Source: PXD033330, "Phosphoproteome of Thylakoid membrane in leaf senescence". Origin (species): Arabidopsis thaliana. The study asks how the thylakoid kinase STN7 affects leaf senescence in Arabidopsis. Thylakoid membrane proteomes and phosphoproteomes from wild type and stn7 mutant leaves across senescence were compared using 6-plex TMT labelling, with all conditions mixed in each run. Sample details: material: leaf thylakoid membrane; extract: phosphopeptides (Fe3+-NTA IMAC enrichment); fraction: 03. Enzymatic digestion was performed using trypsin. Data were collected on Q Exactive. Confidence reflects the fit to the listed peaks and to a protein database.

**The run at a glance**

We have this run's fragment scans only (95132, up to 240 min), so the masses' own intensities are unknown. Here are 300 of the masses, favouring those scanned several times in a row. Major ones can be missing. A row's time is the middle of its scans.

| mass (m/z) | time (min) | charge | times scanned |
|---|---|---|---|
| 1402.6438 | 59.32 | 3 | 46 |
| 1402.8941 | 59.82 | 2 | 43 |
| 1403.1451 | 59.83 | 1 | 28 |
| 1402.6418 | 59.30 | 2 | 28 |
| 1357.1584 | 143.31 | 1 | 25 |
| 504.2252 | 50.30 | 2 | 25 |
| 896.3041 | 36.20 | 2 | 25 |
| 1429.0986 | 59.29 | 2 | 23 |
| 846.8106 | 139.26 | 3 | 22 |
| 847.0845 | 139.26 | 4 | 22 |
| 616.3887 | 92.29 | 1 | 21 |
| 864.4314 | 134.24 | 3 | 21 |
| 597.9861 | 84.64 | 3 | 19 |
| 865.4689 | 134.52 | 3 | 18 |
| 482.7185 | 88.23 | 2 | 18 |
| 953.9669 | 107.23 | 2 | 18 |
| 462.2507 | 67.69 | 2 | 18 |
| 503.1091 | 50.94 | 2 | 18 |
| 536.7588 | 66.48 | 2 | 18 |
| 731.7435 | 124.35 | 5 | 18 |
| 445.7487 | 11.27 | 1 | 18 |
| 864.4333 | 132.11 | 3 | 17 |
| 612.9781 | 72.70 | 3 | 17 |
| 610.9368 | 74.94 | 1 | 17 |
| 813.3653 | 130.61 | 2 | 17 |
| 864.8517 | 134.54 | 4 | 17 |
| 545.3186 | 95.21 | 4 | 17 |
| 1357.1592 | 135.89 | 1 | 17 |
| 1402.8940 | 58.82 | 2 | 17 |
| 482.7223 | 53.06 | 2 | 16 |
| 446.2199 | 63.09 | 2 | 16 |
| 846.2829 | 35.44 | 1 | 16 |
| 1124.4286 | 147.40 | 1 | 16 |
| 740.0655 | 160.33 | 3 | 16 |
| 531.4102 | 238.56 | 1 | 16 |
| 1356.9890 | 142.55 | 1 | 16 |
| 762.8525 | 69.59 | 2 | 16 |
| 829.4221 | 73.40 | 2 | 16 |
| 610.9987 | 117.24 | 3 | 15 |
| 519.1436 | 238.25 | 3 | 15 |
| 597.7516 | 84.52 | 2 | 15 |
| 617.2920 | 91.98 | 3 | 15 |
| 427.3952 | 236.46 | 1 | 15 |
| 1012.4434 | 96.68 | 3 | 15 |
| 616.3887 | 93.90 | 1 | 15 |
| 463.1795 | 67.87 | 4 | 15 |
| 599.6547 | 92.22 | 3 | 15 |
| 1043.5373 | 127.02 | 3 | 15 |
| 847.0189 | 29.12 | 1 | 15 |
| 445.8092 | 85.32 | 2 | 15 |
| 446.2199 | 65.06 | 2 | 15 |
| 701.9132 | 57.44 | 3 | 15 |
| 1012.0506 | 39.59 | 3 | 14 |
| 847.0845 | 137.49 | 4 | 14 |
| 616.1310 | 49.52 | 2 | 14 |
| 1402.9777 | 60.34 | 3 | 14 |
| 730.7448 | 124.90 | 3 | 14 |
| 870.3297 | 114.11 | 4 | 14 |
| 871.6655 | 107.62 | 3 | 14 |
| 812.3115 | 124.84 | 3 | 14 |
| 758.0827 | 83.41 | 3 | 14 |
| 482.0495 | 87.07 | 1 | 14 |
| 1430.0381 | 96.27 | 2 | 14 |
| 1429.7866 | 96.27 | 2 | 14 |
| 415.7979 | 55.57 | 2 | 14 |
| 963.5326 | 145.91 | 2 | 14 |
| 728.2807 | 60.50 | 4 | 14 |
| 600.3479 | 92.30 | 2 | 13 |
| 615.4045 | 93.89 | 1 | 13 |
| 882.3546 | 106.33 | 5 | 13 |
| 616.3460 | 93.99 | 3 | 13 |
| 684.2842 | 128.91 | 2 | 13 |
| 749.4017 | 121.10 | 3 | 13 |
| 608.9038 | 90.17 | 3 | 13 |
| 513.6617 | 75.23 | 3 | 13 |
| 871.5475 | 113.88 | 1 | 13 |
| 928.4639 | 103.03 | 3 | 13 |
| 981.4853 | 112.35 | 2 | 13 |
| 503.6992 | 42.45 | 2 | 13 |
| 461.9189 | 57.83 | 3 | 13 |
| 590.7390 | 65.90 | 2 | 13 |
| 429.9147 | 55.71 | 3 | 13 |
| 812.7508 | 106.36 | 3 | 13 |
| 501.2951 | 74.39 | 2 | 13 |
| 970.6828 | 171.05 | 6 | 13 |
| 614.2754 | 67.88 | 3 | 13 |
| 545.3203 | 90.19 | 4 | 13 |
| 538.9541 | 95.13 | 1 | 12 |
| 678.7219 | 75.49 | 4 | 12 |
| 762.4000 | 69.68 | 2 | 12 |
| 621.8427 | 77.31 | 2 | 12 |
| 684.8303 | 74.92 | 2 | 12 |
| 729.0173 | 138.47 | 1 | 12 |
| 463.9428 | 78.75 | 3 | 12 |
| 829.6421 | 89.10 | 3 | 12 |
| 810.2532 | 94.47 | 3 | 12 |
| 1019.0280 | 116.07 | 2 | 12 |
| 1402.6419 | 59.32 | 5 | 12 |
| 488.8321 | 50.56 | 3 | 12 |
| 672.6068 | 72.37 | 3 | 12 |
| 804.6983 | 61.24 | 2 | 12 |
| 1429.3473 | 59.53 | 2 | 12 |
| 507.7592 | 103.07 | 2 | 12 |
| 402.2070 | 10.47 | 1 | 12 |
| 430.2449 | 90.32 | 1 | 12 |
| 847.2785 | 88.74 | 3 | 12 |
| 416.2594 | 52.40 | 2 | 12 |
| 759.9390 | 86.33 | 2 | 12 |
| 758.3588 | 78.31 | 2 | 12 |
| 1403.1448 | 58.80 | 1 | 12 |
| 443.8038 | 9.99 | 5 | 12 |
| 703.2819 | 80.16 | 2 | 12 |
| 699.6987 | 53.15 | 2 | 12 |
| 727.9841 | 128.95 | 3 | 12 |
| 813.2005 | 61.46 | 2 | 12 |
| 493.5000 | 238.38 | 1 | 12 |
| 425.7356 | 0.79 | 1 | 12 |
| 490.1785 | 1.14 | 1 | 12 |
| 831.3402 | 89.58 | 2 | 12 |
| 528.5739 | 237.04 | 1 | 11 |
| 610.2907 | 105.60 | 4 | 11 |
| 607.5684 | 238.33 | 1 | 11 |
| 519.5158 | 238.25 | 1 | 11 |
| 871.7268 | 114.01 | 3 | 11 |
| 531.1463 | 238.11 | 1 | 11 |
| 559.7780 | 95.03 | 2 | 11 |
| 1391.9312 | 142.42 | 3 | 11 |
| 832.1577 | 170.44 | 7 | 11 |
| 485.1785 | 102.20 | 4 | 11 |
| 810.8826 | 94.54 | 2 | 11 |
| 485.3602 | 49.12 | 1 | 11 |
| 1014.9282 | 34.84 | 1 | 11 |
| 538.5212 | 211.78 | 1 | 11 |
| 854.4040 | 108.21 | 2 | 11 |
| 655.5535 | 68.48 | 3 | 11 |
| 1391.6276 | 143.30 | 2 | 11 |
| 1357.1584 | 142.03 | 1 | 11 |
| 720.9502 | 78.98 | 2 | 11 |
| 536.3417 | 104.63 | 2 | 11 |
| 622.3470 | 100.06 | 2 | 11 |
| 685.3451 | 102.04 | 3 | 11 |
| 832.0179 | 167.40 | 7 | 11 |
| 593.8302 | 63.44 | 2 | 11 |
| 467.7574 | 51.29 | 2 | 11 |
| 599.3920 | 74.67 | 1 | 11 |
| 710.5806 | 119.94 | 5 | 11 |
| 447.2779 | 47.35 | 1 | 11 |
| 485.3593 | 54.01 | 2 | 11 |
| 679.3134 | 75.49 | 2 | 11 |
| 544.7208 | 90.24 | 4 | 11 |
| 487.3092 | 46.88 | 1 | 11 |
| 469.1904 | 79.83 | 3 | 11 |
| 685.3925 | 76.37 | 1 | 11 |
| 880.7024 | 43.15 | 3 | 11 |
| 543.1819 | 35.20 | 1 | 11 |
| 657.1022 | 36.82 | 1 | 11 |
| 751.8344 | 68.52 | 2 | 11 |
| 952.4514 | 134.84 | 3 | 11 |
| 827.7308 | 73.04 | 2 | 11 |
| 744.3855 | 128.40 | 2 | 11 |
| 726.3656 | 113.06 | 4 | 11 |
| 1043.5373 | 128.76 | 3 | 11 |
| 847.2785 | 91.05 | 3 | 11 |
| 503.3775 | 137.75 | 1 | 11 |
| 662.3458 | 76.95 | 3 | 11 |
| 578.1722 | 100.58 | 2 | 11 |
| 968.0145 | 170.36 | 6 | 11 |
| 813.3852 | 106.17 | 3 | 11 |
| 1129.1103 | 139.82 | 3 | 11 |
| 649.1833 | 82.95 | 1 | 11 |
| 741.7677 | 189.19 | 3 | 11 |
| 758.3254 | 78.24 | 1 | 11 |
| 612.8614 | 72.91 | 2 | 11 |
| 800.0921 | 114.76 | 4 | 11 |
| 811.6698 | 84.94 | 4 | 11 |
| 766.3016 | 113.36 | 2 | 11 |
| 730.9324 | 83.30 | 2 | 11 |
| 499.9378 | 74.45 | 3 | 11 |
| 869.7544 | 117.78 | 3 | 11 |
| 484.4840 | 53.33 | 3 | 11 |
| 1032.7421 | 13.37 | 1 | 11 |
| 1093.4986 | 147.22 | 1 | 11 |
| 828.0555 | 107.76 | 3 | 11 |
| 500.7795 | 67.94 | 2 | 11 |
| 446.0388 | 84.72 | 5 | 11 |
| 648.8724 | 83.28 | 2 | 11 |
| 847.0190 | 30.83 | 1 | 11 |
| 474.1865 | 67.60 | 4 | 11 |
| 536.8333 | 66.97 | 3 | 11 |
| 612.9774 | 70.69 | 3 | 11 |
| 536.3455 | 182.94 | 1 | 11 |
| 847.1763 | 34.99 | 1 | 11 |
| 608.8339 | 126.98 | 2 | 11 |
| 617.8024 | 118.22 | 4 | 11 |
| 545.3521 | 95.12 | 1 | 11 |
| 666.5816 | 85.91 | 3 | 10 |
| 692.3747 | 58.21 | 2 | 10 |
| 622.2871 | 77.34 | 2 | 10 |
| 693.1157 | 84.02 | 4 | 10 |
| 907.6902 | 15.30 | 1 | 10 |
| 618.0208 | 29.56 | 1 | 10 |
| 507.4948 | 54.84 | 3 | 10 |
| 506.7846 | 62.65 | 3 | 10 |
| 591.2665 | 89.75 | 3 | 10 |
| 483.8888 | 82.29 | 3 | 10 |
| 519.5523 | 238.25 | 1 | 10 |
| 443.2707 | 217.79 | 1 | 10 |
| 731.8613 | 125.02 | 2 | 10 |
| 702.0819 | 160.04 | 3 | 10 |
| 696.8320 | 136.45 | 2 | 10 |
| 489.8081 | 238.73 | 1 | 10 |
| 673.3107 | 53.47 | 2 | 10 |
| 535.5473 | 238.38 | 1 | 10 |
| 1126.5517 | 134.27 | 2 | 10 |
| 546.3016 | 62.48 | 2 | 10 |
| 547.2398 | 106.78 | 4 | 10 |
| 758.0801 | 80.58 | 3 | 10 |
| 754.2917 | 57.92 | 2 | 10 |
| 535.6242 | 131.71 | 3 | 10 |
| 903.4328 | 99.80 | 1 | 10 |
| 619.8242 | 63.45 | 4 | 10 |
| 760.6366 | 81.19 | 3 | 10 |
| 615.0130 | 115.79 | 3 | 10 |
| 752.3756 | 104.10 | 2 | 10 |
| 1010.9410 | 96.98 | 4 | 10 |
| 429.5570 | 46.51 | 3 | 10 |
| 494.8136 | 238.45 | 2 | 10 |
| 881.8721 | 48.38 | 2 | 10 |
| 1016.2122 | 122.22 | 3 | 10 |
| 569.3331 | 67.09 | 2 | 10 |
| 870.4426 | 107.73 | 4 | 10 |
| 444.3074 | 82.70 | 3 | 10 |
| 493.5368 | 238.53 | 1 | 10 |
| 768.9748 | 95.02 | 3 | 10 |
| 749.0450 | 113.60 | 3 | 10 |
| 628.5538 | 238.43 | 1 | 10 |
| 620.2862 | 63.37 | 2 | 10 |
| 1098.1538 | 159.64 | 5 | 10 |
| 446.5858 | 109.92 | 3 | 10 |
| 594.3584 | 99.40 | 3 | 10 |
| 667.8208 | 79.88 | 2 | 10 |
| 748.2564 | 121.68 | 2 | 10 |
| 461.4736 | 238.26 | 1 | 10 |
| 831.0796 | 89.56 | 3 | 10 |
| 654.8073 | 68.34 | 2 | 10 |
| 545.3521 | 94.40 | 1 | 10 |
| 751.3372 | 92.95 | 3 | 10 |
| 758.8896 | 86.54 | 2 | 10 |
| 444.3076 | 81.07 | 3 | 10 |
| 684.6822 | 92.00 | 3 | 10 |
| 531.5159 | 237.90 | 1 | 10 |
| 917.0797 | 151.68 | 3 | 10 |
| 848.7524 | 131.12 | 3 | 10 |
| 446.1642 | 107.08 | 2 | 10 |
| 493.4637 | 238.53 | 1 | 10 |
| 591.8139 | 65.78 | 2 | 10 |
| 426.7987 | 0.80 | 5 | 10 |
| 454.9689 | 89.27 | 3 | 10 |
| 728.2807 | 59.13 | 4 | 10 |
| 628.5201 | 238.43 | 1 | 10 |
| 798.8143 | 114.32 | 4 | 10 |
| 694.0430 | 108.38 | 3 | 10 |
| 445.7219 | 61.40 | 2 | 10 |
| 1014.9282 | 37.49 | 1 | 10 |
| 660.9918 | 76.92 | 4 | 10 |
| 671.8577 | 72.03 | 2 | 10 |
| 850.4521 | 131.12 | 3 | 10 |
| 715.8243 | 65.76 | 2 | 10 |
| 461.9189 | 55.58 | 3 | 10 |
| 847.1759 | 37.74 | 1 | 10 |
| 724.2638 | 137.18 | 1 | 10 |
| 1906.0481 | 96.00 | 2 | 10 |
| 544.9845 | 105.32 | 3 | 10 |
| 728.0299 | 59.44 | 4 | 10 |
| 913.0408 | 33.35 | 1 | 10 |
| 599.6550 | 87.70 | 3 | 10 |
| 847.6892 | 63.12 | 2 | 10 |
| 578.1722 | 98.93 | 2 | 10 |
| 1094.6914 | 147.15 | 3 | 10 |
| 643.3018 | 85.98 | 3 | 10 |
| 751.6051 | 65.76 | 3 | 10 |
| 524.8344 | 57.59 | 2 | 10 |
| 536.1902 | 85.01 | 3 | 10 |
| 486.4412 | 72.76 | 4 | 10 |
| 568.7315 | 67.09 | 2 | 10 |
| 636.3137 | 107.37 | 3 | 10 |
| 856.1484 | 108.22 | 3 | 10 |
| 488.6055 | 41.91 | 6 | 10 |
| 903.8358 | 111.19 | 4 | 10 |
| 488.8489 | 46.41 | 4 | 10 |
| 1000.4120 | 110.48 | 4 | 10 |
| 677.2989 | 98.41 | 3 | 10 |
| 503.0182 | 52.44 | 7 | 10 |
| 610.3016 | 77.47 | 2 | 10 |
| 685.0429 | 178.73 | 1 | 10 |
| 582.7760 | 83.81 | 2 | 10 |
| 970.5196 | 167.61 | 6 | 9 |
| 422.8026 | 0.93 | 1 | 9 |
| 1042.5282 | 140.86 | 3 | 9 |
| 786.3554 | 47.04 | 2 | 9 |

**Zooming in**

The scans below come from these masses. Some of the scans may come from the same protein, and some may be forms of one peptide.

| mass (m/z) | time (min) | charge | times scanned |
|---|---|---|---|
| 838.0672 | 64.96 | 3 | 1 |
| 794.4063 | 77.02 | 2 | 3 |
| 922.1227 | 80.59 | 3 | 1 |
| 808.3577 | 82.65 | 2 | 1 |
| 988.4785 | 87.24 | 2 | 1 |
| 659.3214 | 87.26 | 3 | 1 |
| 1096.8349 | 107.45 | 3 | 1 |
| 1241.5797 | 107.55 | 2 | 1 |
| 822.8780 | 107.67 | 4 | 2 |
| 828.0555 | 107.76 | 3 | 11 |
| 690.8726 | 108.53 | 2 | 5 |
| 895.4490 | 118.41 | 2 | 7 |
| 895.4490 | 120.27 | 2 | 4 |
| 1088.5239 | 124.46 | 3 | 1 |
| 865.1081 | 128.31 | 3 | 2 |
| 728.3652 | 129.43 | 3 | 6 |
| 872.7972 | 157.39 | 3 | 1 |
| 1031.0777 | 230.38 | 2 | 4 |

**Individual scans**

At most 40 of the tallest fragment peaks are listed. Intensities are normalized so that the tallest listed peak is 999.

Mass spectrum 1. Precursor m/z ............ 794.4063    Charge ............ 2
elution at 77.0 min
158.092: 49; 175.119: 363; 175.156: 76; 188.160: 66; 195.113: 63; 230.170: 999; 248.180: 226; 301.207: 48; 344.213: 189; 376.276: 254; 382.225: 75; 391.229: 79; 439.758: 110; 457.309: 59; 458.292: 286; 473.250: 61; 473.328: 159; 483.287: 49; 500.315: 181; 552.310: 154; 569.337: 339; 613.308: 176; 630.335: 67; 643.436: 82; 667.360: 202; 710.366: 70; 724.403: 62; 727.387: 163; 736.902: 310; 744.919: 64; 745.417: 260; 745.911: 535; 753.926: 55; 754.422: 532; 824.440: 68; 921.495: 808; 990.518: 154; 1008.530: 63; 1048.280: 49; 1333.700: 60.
What each peak is:
- y1, 175.119
- y6, 630.335
- y7, 727.387
- y8, 824.440
- y9, 921.495
- b1, 344.213
- b2, 500.315
- y1-NH3, 158.092
- y6-NH3, 613.308
- y7-NH3, 710.366
- y10-H3PO4, 990.518
- b2-NH3, 483.287
- b3-H3PO4, 569.337
- precursor-H3PO4++, 745.417
- tag ion, 230.170
Rank 1: [TMT6plex]-NRS[Phospho]PPPPPGGFR
Probability correct: 99%
Protein: Dentin sialophosphoprotein-like protein (At5g52530, Q9FGR1)

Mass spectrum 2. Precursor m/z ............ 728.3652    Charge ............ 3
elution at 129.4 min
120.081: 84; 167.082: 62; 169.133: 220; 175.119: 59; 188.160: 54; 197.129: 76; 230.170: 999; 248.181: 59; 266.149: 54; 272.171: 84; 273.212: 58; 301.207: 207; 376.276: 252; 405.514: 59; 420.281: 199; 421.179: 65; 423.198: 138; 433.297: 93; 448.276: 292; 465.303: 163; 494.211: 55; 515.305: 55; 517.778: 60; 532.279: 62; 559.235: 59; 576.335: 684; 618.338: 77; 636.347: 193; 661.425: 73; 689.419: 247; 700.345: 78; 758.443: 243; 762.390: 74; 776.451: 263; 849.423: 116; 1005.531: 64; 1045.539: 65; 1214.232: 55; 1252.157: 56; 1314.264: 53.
What each peak is:
- y1, 175.119
- y2, 272.171
- y6, 700.345
- b1, 301.207
- b2, 448.276
- b3, 576.335
- b4, 689.419
- b5, 776.451
- y6-CH4SO, 636.347
- b5-H2O, 758.443
- a1, 273.212
- a2, 420.281
- a4, 661.425
- internal-PV-CO, 169.133
- internal-PV, 197.129
- Imm-F, 120.081
- tag ion, 230.170
Rank 1: [TMT6plex]-AFQLSIS[Phospho]PVSGSPPM[Oxidation]SPR
Probability correct: 50%
Lower-ranked matches: [TMT6plex]-AFQLSISPVSGS[Phospho]PPM[Oxidation]SPR, 30%; [TMT6plex]-AFQLSISPVS[Phospho]GSPPM[Oxidation]SPR, 10%
Protein: Zinc finger CCCH domain-containing protein 49 (At4g29190, Q9M0G2)

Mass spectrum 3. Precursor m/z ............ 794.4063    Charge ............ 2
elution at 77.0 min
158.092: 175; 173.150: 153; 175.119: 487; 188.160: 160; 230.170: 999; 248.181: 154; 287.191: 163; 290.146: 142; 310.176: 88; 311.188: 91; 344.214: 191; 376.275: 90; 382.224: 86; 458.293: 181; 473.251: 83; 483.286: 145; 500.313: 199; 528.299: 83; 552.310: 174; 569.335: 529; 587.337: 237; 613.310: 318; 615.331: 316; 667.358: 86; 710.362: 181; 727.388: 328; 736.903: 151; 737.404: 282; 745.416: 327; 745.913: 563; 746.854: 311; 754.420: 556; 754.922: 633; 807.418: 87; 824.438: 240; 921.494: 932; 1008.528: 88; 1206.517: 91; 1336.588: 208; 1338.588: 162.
Same precursor as scan 1 and at about the same time. Shared peaks include scan 1's b1, b2, y1, y7, y8 and y9.
What each peak is:
- y1, 175.119
- y7, 727.388
- y8, 824.438
- y9, 921.494
- b1, 344.214
- b2, 500.313
- y1-NH3, 158.092
- y6-NH3, 613.310
- y7-NH3, 710.362
- y8-NH3, 807.418
- b2-NH3, 483.286
- b3-H3PO4, 569.335
- precursor-H3PO4++, 745.416
- tag ion, 230.170
- precursor-H3PO4++ iso1, 745.913
Rank 1: [TMT6plex]-NRS[Phospho]PPPPPGGFR
Probability correct: 99%
Protein: Dentin sialophosphoprotein-like protein (At5g52530, Q9FGR1)

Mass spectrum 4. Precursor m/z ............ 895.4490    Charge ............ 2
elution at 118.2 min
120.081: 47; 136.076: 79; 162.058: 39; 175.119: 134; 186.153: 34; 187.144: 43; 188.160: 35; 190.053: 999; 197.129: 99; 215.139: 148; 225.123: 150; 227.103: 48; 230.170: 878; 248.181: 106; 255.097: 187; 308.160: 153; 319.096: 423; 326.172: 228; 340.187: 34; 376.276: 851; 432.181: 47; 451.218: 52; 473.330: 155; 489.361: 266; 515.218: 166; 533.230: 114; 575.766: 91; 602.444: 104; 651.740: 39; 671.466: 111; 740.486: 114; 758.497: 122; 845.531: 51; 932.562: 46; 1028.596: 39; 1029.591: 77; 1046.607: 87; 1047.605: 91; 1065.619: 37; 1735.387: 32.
What each peak is:
- y1, 376.276
- y2, 489.361
- y3, 602.444
- b1, 190.053
- b2, 319.096
- b3, 432.181
- b4, 533.230
- y4-H3PO4, 671.466
- y5-H3PO4, 758.497
- y6-H3PO4, 845.531
- y7-H3PO4, 932.562
- y8-H3PO4, 1046.607
- b2-CH4SO, 255.097
- b4-H2O, 515.218
- a1, 162.058
- internal-LT-CO, 187.144
- internal-LT-H2O, 197.129
- internal-LT, 215.139
- tag ion, 230.170
- y8-H3PO4 iso1, 1047.605
Rank 1: [Acetyl]-M[Oxidation]ELTLNSSSS[Phospho]LIK[TMT6plex]
Probability correct: 90%
Lower-ranked matches: [Acetyl]-M[Oxidation]ELTLNSSS[Phospho]SLIK[TMT6plex], 5%
Protein: Beta-amylase 3, chloroplastic (BAM3, O23553)

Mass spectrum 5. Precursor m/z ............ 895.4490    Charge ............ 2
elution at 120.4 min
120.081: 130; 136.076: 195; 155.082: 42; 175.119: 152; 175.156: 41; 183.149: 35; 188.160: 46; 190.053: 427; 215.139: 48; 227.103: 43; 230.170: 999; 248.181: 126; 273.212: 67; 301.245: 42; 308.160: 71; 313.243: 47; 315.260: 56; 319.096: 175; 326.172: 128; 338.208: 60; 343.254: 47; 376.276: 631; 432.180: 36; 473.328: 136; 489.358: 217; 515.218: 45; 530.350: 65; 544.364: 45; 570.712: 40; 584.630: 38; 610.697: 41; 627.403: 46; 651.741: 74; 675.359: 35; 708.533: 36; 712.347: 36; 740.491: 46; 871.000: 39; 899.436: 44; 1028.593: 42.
What each peak is:
- y1, 376.276
- y2, 489.358
- b1, 190.053
- b2, 319.096
- b3, 432.180
- b4-H2O, 515.218
- tag ion, 230.170
Rank 1: [Acetyl]-M[Oxidation]ELTLNSSSS[Phospho]LIK[TMT6plex]
Probability correct: 30%
Lower-ranked matches: [Acetyl]-M[Oxidation]ELTLNSSS[Phospho]SLIK[TMT6plex], 25%; [Acetyl]-M[Oxidation]ELTLNSS[Phospho]SSLIK[TMT6plex], 20%; [Acetyl]-M[Oxidation]ELTLNS[Phospho]SSSLIK[TMT6plex], 10%; none of these, 15%
Protein: Beta-amylase 3, chloroplastic (BAM3, O23553)

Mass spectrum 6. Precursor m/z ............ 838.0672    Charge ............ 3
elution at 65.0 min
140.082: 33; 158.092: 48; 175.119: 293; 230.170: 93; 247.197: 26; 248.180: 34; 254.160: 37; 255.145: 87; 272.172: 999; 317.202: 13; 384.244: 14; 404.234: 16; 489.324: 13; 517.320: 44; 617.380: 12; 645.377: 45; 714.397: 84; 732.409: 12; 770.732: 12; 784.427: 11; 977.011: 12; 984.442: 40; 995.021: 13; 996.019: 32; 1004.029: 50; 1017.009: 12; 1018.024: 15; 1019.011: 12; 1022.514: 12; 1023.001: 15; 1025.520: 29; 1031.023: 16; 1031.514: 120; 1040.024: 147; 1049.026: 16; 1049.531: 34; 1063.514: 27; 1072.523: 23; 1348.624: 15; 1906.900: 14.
What each peak is:
- y1, 175.119
- y2, 272.172
- b1, 317.202
- b2, 404.234
- b3, 517.320
- b4, 645.377
- b5, 732.409
- y1-NH3, 158.092
- y2-H2O, 254.160
- y2-NH3, 255.145
- b5-H2O, 714.397
- a3, 489.324
- a4, 617.380
- tag ion, 230.170
Rank 1: [TMT6plex]-SSLQSPQRPSSSRPM[Oxidation]SS[Phospho]DPR
Probability correct: 20%
Lower-ranked matches: [TMT6plex]-SSLQSPQRPSSSRPM[Oxidation]S[Phospho]SDPR, 20%; [TMT6plex]-SSLQSPQRPSSS[Phospho]RPM[Oxidation]SSDPR, 15%; [TMT6plex]-SSLQSPQRPSS[Phospho]SRPM[Oxidation]SSDPR, 15%; none of these, 30%
Protein: SPT2 chromatin protein (At2g22720, F4IKF3), if the peptide is right

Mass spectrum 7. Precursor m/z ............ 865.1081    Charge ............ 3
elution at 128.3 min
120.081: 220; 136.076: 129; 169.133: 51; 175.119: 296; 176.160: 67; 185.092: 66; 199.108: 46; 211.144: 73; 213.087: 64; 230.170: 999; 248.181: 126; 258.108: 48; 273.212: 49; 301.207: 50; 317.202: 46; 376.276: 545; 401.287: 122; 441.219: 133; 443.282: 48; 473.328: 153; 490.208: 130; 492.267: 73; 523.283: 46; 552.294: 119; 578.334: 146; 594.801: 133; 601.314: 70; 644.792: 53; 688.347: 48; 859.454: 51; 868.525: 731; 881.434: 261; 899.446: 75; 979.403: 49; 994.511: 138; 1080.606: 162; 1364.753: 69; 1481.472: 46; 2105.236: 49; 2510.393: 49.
What each peak is:
- y1, 175.119
- y3, 401.287
- y8, 868.525
- y10, 1080.606
- y13, 1364.753
- b1, 317.202
- b7, 979.403
- b7++, 490.208
- b3-H3PO4, 523.283
- b7-H3PO4, 881.434
- b7-H3PO4++, 441.219
- b8-H3PO4, 994.511
- b10-H3PO4++, 594.801
- internal-AAD, 258.108
- tag ion, 230.170
Rank 1: [TMT6plex]-SHS[Phospho]VSGDLHGVQPDPIAADILR
Probability correct: 70%
Lower-ranked matches: [TMT6plex]-SHSVS[Phospho]GDLHGVQPDPIAADILR, 15%; none of these, 15%
Protein: AMP deaminase (AMPD, O80452)

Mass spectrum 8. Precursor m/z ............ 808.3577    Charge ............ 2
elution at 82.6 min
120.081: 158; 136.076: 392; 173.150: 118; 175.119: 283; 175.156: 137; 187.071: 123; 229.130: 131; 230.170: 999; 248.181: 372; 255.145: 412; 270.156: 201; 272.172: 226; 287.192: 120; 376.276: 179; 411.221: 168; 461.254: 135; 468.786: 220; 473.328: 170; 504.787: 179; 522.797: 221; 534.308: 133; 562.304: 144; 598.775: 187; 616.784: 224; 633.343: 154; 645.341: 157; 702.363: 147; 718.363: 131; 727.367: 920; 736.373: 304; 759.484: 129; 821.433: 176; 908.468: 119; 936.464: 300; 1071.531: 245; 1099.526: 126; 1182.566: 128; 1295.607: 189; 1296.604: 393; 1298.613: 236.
What each peak is:
- y1, 175.119
- y2, 272.172
- b1, 287.192
- b3, 461.254
- b4, 562.304
- b5, 633.343
- y2-NH3, 255.145
- b6-H2O, 702.363
- b8-H3PO4, 936.464
- b9-H3PO4, 1099.526
- a4, 534.308
- Imm-F, 120.081
- Imm-Y, 136.076
- tag ion, 230.170
Rank 1: [TMT6plex]-GSSTASFS[Phospho]YM[Oxidation]PR
Probability correct: 60%
Lower-ranked matches: [TMT6plex]-GSSTAS[Phospho]FSYM[Oxidation]PR, 40%
Protein: Probable serine/threonine-protein kinase PBL11 (PBL11, P43293)

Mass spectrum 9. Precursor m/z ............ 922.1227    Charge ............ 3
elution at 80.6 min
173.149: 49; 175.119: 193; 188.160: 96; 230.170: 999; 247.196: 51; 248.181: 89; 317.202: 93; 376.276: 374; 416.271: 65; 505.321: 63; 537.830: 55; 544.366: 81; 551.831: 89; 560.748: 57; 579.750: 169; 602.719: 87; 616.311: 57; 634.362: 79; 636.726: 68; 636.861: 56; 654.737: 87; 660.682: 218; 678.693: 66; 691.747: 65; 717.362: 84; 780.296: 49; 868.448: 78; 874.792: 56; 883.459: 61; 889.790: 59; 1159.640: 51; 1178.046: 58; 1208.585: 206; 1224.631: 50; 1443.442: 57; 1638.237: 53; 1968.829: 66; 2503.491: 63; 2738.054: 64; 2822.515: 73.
What each peak is: no assignments
Rank 1: unknown

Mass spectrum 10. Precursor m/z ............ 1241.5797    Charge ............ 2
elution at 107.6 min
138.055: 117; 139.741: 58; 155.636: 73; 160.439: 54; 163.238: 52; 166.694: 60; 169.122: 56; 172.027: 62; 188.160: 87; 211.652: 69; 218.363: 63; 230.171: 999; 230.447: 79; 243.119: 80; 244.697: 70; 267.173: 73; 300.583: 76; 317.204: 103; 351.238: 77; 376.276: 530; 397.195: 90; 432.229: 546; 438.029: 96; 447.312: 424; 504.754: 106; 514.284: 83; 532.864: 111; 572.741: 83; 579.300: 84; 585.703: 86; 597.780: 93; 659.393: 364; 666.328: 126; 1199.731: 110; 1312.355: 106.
What each peak is:
- y1, 376.276
- y2, 447.312
- y4, 659.393
- b1, 317.204
- b2, 432.229
- b3, 579.300
- b4, 666.328
- tag ion, 230.171
Rank 1: [TMT6plex]-SDFSPESGIADYSAS[Phospho]PDAK[TMT6plex]
Probability correct: 40%
Lower-ranked matches: [TMT6plex]-SDFSPES[Phospho]GIADYSASPDAK[TMT6plex], 25%; [TMT6plex]-SDFSPESGIADY[Phospho]SASPDAK[TMT6plex], 10%; [TMT6plex]-SDFSPESGIADYS[Phospho]ASPDAK[TMT6plex], 10%
Protein: Nuclear pore complex protein NUP35 (NUP35, O04326)

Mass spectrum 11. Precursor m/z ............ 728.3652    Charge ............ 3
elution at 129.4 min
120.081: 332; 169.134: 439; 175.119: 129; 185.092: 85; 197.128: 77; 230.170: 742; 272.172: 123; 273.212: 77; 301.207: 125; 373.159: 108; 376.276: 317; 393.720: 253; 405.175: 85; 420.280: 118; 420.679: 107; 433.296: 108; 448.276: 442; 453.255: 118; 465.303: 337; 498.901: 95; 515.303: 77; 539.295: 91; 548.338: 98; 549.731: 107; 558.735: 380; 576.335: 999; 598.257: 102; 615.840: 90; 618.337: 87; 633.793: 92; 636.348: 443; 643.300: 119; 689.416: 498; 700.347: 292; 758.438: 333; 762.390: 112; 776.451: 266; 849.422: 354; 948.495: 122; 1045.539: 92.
What each peak is:
- y1, 175.119
- y2, 272.172
- y6, 700.347
- b1, 301.207
- b2, 448.276
- b3, 576.335
- b4, 689.416
- b5, 776.451
- y5-CH4SO, 539.295
- y6-CH4SO, 636.348
- b5-H2O, 758.438
- a1, 273.212
- a2, 420.280
- a3, 548.338
- internal-PV-CO, 169.134
- internal-SP, 185.092
- internal-PV, 197.128
- Imm-F, 120.081
- tag ion, 230.170
Rank 1: [TMT6plex]-AFQLSIS[Phospho]PVSGSPPM[Oxidation]SPR
Probability correct: 60%
Lower-ranked matches: [TMT6plex]-AFQLSISPVSGS[Phospho]PPM[Oxidation]SPR, 25%; [TMT6plex]-AFQLSISPVS[Phospho]GSPPM[Oxidation]SPR, 5%
Protein: Zinc finger CCCH domain-containing protein 49 (At4g29190, Q9M0G2)

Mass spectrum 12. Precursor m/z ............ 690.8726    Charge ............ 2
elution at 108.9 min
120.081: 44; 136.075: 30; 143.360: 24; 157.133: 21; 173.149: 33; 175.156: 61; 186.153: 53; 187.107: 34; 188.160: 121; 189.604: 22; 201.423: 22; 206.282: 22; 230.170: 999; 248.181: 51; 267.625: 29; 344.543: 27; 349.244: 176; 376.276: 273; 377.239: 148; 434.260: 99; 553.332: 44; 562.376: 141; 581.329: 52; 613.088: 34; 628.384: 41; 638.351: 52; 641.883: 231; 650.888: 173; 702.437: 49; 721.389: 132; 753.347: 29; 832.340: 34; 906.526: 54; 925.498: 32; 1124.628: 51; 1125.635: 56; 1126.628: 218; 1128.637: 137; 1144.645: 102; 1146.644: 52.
What each peak is:
- y1, 376.276
- b1, 377.239
- b2, 434.260
- b4, 638.351
- y7-H3PO4, 906.526
- a1, 349.244
- precursor-H3PO4++, 641.883
- Imm-F, 120.081
- tag ion, 230.170
Rank 1: [TMT6plex]-FGGFSS[Phospho]LK[TMT6plex]
Probability correct: 35%
Lower-ranked matches: [TMT6plex]-FGGFS[Phospho]SLK[TMT6plex], 30%; [TMT6plex]-FGFGS[Phospho]SLK[TMT6plex], 5%; none of these, 30%
Protein: Uncharacterized protein (AXX17_At4g06830, A0A178UWG7), if the peptide is right

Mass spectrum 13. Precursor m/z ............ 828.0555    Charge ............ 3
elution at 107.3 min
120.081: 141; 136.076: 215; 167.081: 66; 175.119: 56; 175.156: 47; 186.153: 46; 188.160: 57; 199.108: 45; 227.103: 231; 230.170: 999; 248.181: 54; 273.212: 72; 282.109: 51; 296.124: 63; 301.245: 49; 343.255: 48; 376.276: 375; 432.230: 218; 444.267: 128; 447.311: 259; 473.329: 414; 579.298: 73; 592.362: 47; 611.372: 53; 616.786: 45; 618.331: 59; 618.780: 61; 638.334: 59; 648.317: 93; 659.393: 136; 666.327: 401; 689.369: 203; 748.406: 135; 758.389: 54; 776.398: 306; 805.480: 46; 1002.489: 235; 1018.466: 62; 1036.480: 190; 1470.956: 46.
What each peak is:
- y1, 376.276
- y2, 447.311
- y4, 659.393
- b2, 432.230
- b3, 579.298
- b4, 666.327
- b8, 1036.480
- b4-H2O, 648.317
- b8-H2O, 1018.466
- a4, 638.334
- Imm-F, 120.081
- Imm-Y, 136.076
- tag ion, 230.170
Rank 1: [TMT6plex]-SDFSPESGIADYSAS[Phospho]PDAK[TMT6plex]
Probability correct: 55%
Lower-ranked matches: [TMT6plex]-SDFSPESGIADY[Phospho]SASPDAK[TMT6plex], 20%; [TMT6plex]-SDFSPESGIADYS[Phospho]ASPDAK[TMT6plex], 10%
Protein: Nuclear pore complex protein NUP35 (NUP35, O04326)

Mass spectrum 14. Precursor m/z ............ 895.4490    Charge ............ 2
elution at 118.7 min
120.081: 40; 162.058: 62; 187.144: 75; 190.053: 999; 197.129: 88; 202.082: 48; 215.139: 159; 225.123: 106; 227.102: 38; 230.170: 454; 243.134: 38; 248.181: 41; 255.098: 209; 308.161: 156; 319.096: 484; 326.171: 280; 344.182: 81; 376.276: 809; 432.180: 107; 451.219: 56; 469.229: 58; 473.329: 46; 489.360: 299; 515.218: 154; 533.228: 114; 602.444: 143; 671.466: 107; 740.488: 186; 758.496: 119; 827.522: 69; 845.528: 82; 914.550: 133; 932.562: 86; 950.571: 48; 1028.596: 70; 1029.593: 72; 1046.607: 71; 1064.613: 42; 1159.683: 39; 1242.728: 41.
The same precursor as scan 4. Recurring here: scan 4's b1, b2, b3, b4, y1, y2 and y3.
What each peak is:
- y1, 376.276
- y2, 489.360
- y3, 602.444
- b1, 190.053
- b2, 319.096
- b3, 432.180
- b4, 533.228
- y4-H3PO4, 671.466
- y5-H3PO4, 758.496
- y6-H3PO4, 845.528
- y7-H3PO4, 932.562
- y8-H3PO4, 1046.607
- y9-H3PO4, 1159.683
- b2-CH4SO, 255.098
- b4-CH4SO, 469.229
- b4-H2O, 515.218
- a1, 162.058
- internal-LT-CO, 187.144
- internal-LT-H2O, 197.129
- internal-NS, 202.082
- internal-LT, 215.139
- internal-EL-H2O, 225.123
- internal-EL, 243.134
- internal-ELT-H2O, 326.171
- internal-ELT, 344.182
- tag ion, 230.170
Rank 1: [Acetyl]-M[Oxidation]ELTLNSSSS[Phospho]LIK[TMT6plex]
Probability correct: 85%
Lower-ranked matches: [Acetyl]-M[Oxidation]ELTLNSSS[Phospho]SLIK[TMT6plex], 10%
Protein: Beta-amylase 3, chloroplastic (BAM3, O23553)

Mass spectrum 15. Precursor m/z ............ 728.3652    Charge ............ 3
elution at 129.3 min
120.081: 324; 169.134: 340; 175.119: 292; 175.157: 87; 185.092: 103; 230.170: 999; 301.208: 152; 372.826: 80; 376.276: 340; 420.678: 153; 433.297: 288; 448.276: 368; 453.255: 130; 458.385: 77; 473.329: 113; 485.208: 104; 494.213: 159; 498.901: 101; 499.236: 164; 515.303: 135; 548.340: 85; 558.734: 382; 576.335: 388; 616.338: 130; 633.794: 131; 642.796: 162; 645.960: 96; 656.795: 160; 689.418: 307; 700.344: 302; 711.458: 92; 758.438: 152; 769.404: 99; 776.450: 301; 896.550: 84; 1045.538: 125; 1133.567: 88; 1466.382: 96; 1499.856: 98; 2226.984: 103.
What each peak is:
- y1, 175.119
- y6, 700.344
- b1, 301.208
- b2, 448.276
- b3, 576.335
- b4, 689.418
- b5, 776.450
- b5-H2O, 758.438
- a3, 548.340
- Imm-F, 120.081
- tag ion, 230.170
Rank 1: [TMT6plex]-AFQLSIS[Phospho]PVSGSPPM[Oxidation]SPR
Probability correct: 55%
Lower-ranked matches: [TMT6plex]-AFQLSISPVSGS[Phospho]PPM[Oxidation]SPR, 25%; [TMT6plex]-AFQLSISPVS[Phospho]GSPPM[Oxidation]SPR, 5%
Protein: Zinc finger CCCH domain-containing protein 49 (At4g29190, Q9M0G2)

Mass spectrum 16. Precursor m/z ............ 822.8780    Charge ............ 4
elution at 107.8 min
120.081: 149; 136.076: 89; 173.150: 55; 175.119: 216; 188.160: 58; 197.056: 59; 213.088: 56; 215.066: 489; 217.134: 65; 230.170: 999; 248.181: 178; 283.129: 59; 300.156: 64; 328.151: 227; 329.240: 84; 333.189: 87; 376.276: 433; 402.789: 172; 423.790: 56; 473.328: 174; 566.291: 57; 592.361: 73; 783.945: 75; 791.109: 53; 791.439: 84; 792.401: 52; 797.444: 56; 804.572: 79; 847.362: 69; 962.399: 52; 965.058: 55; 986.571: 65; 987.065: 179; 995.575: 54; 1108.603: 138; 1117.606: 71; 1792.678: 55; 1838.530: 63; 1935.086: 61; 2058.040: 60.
What each peak is:
- y1, 175.119
- y3, 333.189
- y11, 847.362
- y12, 962.399
- b1, 329.240
- b8-H3PO4++, 566.291
- Imm-F, 120.081
- Imm-Y, 136.076
- tag ion, 230.170
Rank 1: [TMT6plex]-VNDQYGRS[Phospho]PASLPDATPFTDGGGGGGGDTGR
Probability correct: 35%
Lower-ranked matches: [TMT6plex]-VNDQY[Phospho]GRSPASLPDATPFTDGGGGGGGDTGR, 15%; none of these, 50%
Protein: AMP deaminase (AMPD, O80452), if the peptide is right

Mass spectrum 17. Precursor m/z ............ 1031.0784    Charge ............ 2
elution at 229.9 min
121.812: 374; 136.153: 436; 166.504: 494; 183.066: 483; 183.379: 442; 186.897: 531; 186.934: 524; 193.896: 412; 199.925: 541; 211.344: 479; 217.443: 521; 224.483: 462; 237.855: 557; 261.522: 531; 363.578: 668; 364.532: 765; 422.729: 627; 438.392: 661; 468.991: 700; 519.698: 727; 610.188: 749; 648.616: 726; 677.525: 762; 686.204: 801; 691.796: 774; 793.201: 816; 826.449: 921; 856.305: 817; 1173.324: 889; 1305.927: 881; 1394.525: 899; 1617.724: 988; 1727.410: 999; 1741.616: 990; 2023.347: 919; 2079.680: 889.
What each peak is: no assignments
Rank 1: unknown

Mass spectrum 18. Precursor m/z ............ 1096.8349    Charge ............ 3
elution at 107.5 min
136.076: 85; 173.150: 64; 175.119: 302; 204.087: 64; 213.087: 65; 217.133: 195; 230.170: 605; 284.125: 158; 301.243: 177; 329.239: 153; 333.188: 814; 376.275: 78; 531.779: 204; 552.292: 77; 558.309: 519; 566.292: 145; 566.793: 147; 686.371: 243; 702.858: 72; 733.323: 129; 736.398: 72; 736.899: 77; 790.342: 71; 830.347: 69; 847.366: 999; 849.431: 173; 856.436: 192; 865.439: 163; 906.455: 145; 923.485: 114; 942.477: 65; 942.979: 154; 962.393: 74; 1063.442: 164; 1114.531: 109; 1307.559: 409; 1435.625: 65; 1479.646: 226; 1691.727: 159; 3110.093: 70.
What each peak is:
- y1, 175.119
- y3, 333.188
- y9, 733.323
- y10, 790.342
- y11, 847.366
- y12, 962.393
- y13, 1063.442
- y15, 1307.559
- y17, 1479.646
- y19, 1691.727
- b1, 329.239
- b3, 558.309
- b4, 686.371
- b5, 849.431
- b6, 906.455
- b7++, 531.779
- y11-NH3, 830.347
- b8-H3PO4++, 566.292
- b14-H3PO4++, 856.436
- b16-H3PO4++, 942.477
- a1, 301.243
- internal-PD, 213.087
- internal-PDA, 284.125
- Imm-Y, 136.076
- tag ion, 230.170
- b8-H3PO4++ iso1, 566.793
Rank 1: [TMT6plex]-VNDQYGRS[Phospho]PASLPDATPFTDGGGGGGGDTGR
Probability correct: 98%
Protein: AMP deaminase (AMPD, O80452)

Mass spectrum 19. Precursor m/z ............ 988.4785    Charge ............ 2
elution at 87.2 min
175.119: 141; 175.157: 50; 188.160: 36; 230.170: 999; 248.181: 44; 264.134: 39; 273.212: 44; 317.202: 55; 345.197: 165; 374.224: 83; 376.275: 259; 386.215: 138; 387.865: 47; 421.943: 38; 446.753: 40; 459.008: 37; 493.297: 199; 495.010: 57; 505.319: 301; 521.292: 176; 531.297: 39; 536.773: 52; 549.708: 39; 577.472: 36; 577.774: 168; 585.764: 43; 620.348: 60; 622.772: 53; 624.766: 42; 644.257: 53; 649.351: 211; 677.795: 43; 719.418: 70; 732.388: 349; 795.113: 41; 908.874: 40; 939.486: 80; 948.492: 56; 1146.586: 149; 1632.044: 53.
What each peak is:
- y1, 376.275
- y2, 505.319
- y3, 620.348
- y4, 719.418
- y8, 1146.586
- b1, 317.202
- b2, 374.224
- b3, 521.292
- b4, 649.351
- b5-H3PO4, 732.388
- a3, 493.297
- precursor-H3PO4++, 939.486
- tag ion, 230.170
Rank 1: [TMT6plex]-SGFQT[Phospho]PESNVDEK[TMT6plex]
Probability correct: 99%
Protein: Dbj|BAA91724.1 (Q9LT05)

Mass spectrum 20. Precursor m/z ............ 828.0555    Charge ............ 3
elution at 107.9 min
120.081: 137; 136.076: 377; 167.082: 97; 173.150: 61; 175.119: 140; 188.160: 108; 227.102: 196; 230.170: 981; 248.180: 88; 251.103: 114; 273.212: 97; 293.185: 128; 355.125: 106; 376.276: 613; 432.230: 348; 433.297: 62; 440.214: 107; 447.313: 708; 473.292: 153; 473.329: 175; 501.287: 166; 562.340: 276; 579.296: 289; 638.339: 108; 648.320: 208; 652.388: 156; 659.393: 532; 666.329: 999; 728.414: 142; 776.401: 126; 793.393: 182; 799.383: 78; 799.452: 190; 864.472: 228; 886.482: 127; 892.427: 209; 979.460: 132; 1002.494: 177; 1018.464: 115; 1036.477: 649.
What each peak is:
- y1, 376.276
- y2, 447.313
- y3, 562.340
- y4, 659.393
- b2, 432.230
- b3, 579.296
- b4, 666.329
- b6, 892.427
- b7, 979.460
- b8, 1036.477
- y5-H3PO4, 728.414
- y6-H3PO4, 799.452
- y6-H2O++, 440.214
- y7-H3PO4, 886.482
- b4-H2O, 648.320
- b8-H2O, 1018.464
- a4, 638.339
- internal-PE, 227.102
- internal-YS, 251.103
- Imm-F, 120.081
- Imm-Y, 136.076
- tag ion, 230.170
Rank 1: [TMT6plex]-SDFSPESGIADYSAS[Phospho]PDAK[TMT6plex]
Probability correct: 99%
Protein: Nuclear pore complex protein NUP35 (NUP35, O04326)
Another precursor seems to contribute: [TMT6plex]-DGVYEPDFEK[TMT6plex]/2 at m/z 828.93, with b3 501.287, y3 652.388, b5 793.393, y5 864.472

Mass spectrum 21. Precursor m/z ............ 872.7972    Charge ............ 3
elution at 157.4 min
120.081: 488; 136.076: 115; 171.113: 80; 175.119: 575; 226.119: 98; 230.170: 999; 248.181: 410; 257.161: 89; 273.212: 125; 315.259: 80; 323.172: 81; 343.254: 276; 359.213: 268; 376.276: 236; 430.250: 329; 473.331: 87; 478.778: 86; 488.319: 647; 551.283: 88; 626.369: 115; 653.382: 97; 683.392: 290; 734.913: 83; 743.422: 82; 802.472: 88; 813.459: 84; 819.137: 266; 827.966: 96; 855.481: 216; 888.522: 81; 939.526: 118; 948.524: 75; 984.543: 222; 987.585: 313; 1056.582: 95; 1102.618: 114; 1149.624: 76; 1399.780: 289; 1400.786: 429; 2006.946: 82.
What each peak is:
- y1, 175.119
- y4, 488.319
- y8, 888.522
- y9, 987.585
- y10, 1102.618
- y13, 1399.780
- b1, 343.254
- y2-NH3, 257.161
- a1, 315.259
- Imm-F, 120.081
- tag ion, 230.170
- y13 iso1, 1400.786
Rank 1: [TMT6plex]-LT[Phospho]GM[Oxidation]SFRVPTVDVSVVDLTVR
Probability correct: 45%
Lower-ranked matches: [TMT6plex]-LTGM[Oxidation]S[Phospho]FRVPTVDVSVVDLTVR, 45%
Protein: Glyceraldehyde-3-phosphate dehydrogenase GAPC2, cytosolic (GAPC2, Q9FX54) (or a close relative)

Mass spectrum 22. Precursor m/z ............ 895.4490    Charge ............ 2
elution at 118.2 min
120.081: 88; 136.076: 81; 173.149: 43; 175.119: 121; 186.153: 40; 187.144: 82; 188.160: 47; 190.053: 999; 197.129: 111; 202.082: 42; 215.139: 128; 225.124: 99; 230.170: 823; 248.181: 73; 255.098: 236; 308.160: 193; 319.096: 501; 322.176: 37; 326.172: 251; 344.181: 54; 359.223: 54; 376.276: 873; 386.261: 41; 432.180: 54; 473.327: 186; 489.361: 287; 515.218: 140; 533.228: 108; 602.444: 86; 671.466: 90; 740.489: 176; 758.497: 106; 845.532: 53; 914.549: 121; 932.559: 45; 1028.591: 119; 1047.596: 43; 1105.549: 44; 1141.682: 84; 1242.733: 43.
Same precursor as scan 4 and at about the same time. Shared peaks include that scan's b1, b2, b3, b4, y1, y2 and y3.
What each peak is:
- y1, 376.276
- y2, 489.361
- y3, 602.444
- b1, 190.053
- b2, 319.096
- b3, 432.180
- b4, 533.228
- y4-H3PO4, 671.466
- y5-H3PO4, 758.497
- y6-H3PO4, 845.532
- y7-H3PO4, 932.559
- b2-CH4SO, 255.098
- b4-H2O, 515.218
- internal-LT-CO, 187.144
- internal-LT-H2O, 197.129
- internal-NS, 202.082
- internal-LT, 215.139
- internal-ELT-H2O, 326.172
- internal-ELT, 344.181
- tag ion, 230.170
Rank 1: [Acetyl]-M[Oxidation]ELTLNSSSS[Phospho]LIK[TMT6plex]
Probability correct: 85%
Lower-ranked matches: [Acetyl]-M[Oxidation]ELTLNSSS[Phospho]SLIK[TMT6plex], 10%
Protein: Beta-amylase 3, chloroplastic (BAM3, O23553)

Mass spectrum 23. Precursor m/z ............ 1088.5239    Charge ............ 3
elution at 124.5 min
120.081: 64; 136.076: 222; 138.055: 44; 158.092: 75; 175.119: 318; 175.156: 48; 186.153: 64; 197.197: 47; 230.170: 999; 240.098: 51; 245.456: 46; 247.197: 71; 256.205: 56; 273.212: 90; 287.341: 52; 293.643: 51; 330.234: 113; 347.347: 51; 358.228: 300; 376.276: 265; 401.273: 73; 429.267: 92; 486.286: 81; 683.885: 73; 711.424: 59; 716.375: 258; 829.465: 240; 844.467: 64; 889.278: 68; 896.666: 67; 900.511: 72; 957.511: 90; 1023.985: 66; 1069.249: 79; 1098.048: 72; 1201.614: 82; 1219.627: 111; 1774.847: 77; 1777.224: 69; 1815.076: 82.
What each peak is:
- y1, 175.119
- y8, 844.467
- b1, 358.228
- b2, 429.267
- b3, 486.286
- b5, 716.375
- b6, 829.465
- b7, 900.511
- b8, 957.511
- y1-NH3, 158.092
- y12-NH3, 1219.627
- y18-NH3++, 1023.985
- a1, 330.234
- a2, 401.273
- Imm-F, 120.081
- Imm-Y, 136.076
- tag ion, 230.170
Rank 1: [TMT6plex]-QAGTELAGENALERY[Phospho]DSSAFGQVVATNR
Probability correct: 40%
Lower-ranked matches: [TMT6plex]-QAGTELAGENALERYDS[Phospho]SAFGQVVATNR, 30%; [TMT6plex]-QAGTELAGENALERYDSS[Phospho]AFGQVVATNR, 20%
Protein: Beta-amylase 3, chloroplastic (BAM3, O23553)

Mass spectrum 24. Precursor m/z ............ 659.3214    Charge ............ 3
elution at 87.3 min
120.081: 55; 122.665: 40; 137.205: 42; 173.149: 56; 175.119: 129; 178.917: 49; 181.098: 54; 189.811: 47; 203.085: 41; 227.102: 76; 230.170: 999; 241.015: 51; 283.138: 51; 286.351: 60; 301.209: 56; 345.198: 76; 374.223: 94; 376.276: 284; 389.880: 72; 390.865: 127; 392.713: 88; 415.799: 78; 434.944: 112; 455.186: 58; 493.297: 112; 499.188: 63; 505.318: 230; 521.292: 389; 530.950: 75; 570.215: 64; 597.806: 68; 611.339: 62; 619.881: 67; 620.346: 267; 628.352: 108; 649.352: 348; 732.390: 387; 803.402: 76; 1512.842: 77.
The same neutral mass as scan 19, at another charge and at about the same time. Shared peaks include that scan's b2, b3, b4, y1, y2 and y3.
What each peak is:
- y1, 376.276
- y2, 505.318
- y3, 620.346
- b2, 374.223
- b3, 521.292
- b4, 649.352
- b5-H3PO4, 732.390
- a3, 493.297
- internal-PE, 227.102
- Imm-F, 120.081
- tag ion, 230.170
Rank 1: [TMT6plex]-SGFQT[Phospho]PESNVDEK[TMT6plex]
Probability correct: 95%
Lower-ranked matches: [TMT6plex]-SGFQTPES[Phospho]NVDEK[TMT6plex], 5%
Protein: Dbj|BAA91724.1 (Q9LT05)

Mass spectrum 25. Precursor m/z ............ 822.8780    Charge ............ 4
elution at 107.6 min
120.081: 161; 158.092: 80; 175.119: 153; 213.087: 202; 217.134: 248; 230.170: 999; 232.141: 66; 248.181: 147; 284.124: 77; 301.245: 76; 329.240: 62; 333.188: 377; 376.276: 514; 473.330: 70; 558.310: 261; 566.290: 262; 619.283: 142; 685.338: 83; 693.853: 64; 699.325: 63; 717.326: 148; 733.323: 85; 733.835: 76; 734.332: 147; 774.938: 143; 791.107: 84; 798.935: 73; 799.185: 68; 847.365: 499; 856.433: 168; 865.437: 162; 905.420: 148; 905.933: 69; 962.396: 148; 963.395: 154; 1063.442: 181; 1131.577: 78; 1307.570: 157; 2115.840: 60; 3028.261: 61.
The same neutral mass as scan 18, in a different charge state and at about the same time. Recurring here: scan 18's b3, y1, y3, y9, y11, y12, y13 and y15.
What each peak is:
- y1, 175.119
- y2, 232.141
- y3, 333.188
- y7, 619.283
- y9, 733.323
- y11, 847.365
- y12, 962.396
- y13, 1063.442
- y15, 1307.570
- b1, 329.240
- b3, 558.310
- b10++, 699.325
- b14++, 905.420
- y1-NH3, 158.092
- b8-H3PO4, 1131.577
- b8-H3PO4++, 566.290
- b11-H3PO4++, 693.853
- b11-H2O++, 733.835
- b11-NH3++, 734.332
- b14-H3PO4++, 856.433
- a1, 301.245
- internal-PD, 213.087
- internal-PDA, 284.124
- Imm-F, 120.081
- tag ion, 230.170
- y12 iso1, 963.395
Rank 1: [TMT6plex]-VNDQYGRS[Phospho]PASLPDATPFTDGGGGGGGDTGR
Probability correct: 99%
Protein: AMP deaminase (AMPD, O80452)

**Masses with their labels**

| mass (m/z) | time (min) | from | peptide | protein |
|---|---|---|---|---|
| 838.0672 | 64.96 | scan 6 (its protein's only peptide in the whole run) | [TMT6plex]-SSLQSPQRPSSSRPM[Oxidation]SS[Phospho]DPR (only a guess) | SPT2 chromatin protein (F4IKF3), if the peptide is right (rests on one peptide) |
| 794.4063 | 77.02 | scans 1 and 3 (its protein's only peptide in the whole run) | [TMT6plex]-NRS[Phospho]PPPPPGGFR | Dentin sialophosphoprotein-like protein (Q9FGR1) (rests on one peptide) |
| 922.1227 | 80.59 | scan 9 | unknown | - |
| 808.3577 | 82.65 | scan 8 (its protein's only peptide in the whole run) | [TMT6plex]-GSSTASFS[Phospho]YM[Oxidation]PR (site uncertain) | PBL11 (rests on one peptide) |
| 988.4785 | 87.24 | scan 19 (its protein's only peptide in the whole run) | [TMT6plex]-SGFQT[Phospho]PESNVDEK[TMT6plex] | Dbj|BAA91724.1 (Q9LT05) (rests on one peptide) |
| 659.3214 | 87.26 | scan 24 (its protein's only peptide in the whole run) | [TMT6plex]-SGFQT[Phospho]PESNVDEK[TMT6plex] (site uncertain) | Dbj|BAA91724.1 (Q9LT05) (rests on one peptide) |
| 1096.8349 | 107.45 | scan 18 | [TMT6plex]-VNDQYGRS[Phospho]PASLPDATPFTDGGGGGGGDTGR | AMPD |
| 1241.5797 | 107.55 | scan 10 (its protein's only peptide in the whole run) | [TMT6plex]-SDFSPESGIADYSAS[Phospho]PDAK[TMT6plex] (site uncertain) | NUP35 (rests on one peptide) |
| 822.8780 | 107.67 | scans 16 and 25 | [TMT6plex]-VNDQYGRS[Phospho]PASLPDATPFTDGGGGGGGDTGR | AMPD |
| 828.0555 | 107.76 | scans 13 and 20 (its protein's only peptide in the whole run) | [TMT6plex]-SDFSPESGIADYSAS[Phospho]PDAK[TMT6plex] | NUP35 (rests on one peptide) |
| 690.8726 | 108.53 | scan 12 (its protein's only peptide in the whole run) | [TMT6plex]-FGGFSS[Phospho]LK[TMT6plex] (only a guess) | Uncharacterized protein (A0A178UWG7), if the peptide is right (rests on one peptide) |
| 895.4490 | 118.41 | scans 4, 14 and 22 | [Acetyl]-M[Oxidation]ELTLNSSSS[Phospho]LIK[TMT6plex] (site uncertain) | BAM3 |
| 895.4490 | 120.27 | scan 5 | [Acetyl]-M[Oxidation]ELTLNSSSS[Phospho]LIK[TMT6plex] (site uncertain) | BAM3 |
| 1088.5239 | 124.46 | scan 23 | [TMT6plex]-QAGTELAGENALERY[Phospho]DSSAFGQVVATNR (site uncertain) | BAM3 |
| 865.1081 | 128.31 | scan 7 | [TMT6plex]-SHS[Phospho]VSGDLHGVQPDPIAADILR (site uncertain) | AMPD |
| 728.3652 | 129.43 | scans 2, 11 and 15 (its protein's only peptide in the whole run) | [TMT6plex]-AFQLSIS[Phospho]PVSGSPPM[Oxidation]SPR (site uncertain) | At4g29190 (rests on one peptide) |
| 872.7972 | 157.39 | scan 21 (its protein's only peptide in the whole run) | [TMT6plex]-LT[Phospho]GM[Oxidation]SFRVPTVDVSVVDLTVR (site uncertain) | GAPC2 (or a close relative) (rests on one peptide) |
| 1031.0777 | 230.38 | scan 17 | unknown | - |

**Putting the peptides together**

- Scans 4, 5, 14, 22 and 23: 2 peptides of Beta-amylase 3, chloroplastic (BAM3, O23553). These scans cover residues 1-13 and 448-475 of its 548 residues.
- Scans 7, 18 and 25: 2 peptides of AMP deaminase (AMPD, O80452). These scans cover residues 66-96 and 201-222 of its 839 residues. Scan 16 may belong here too.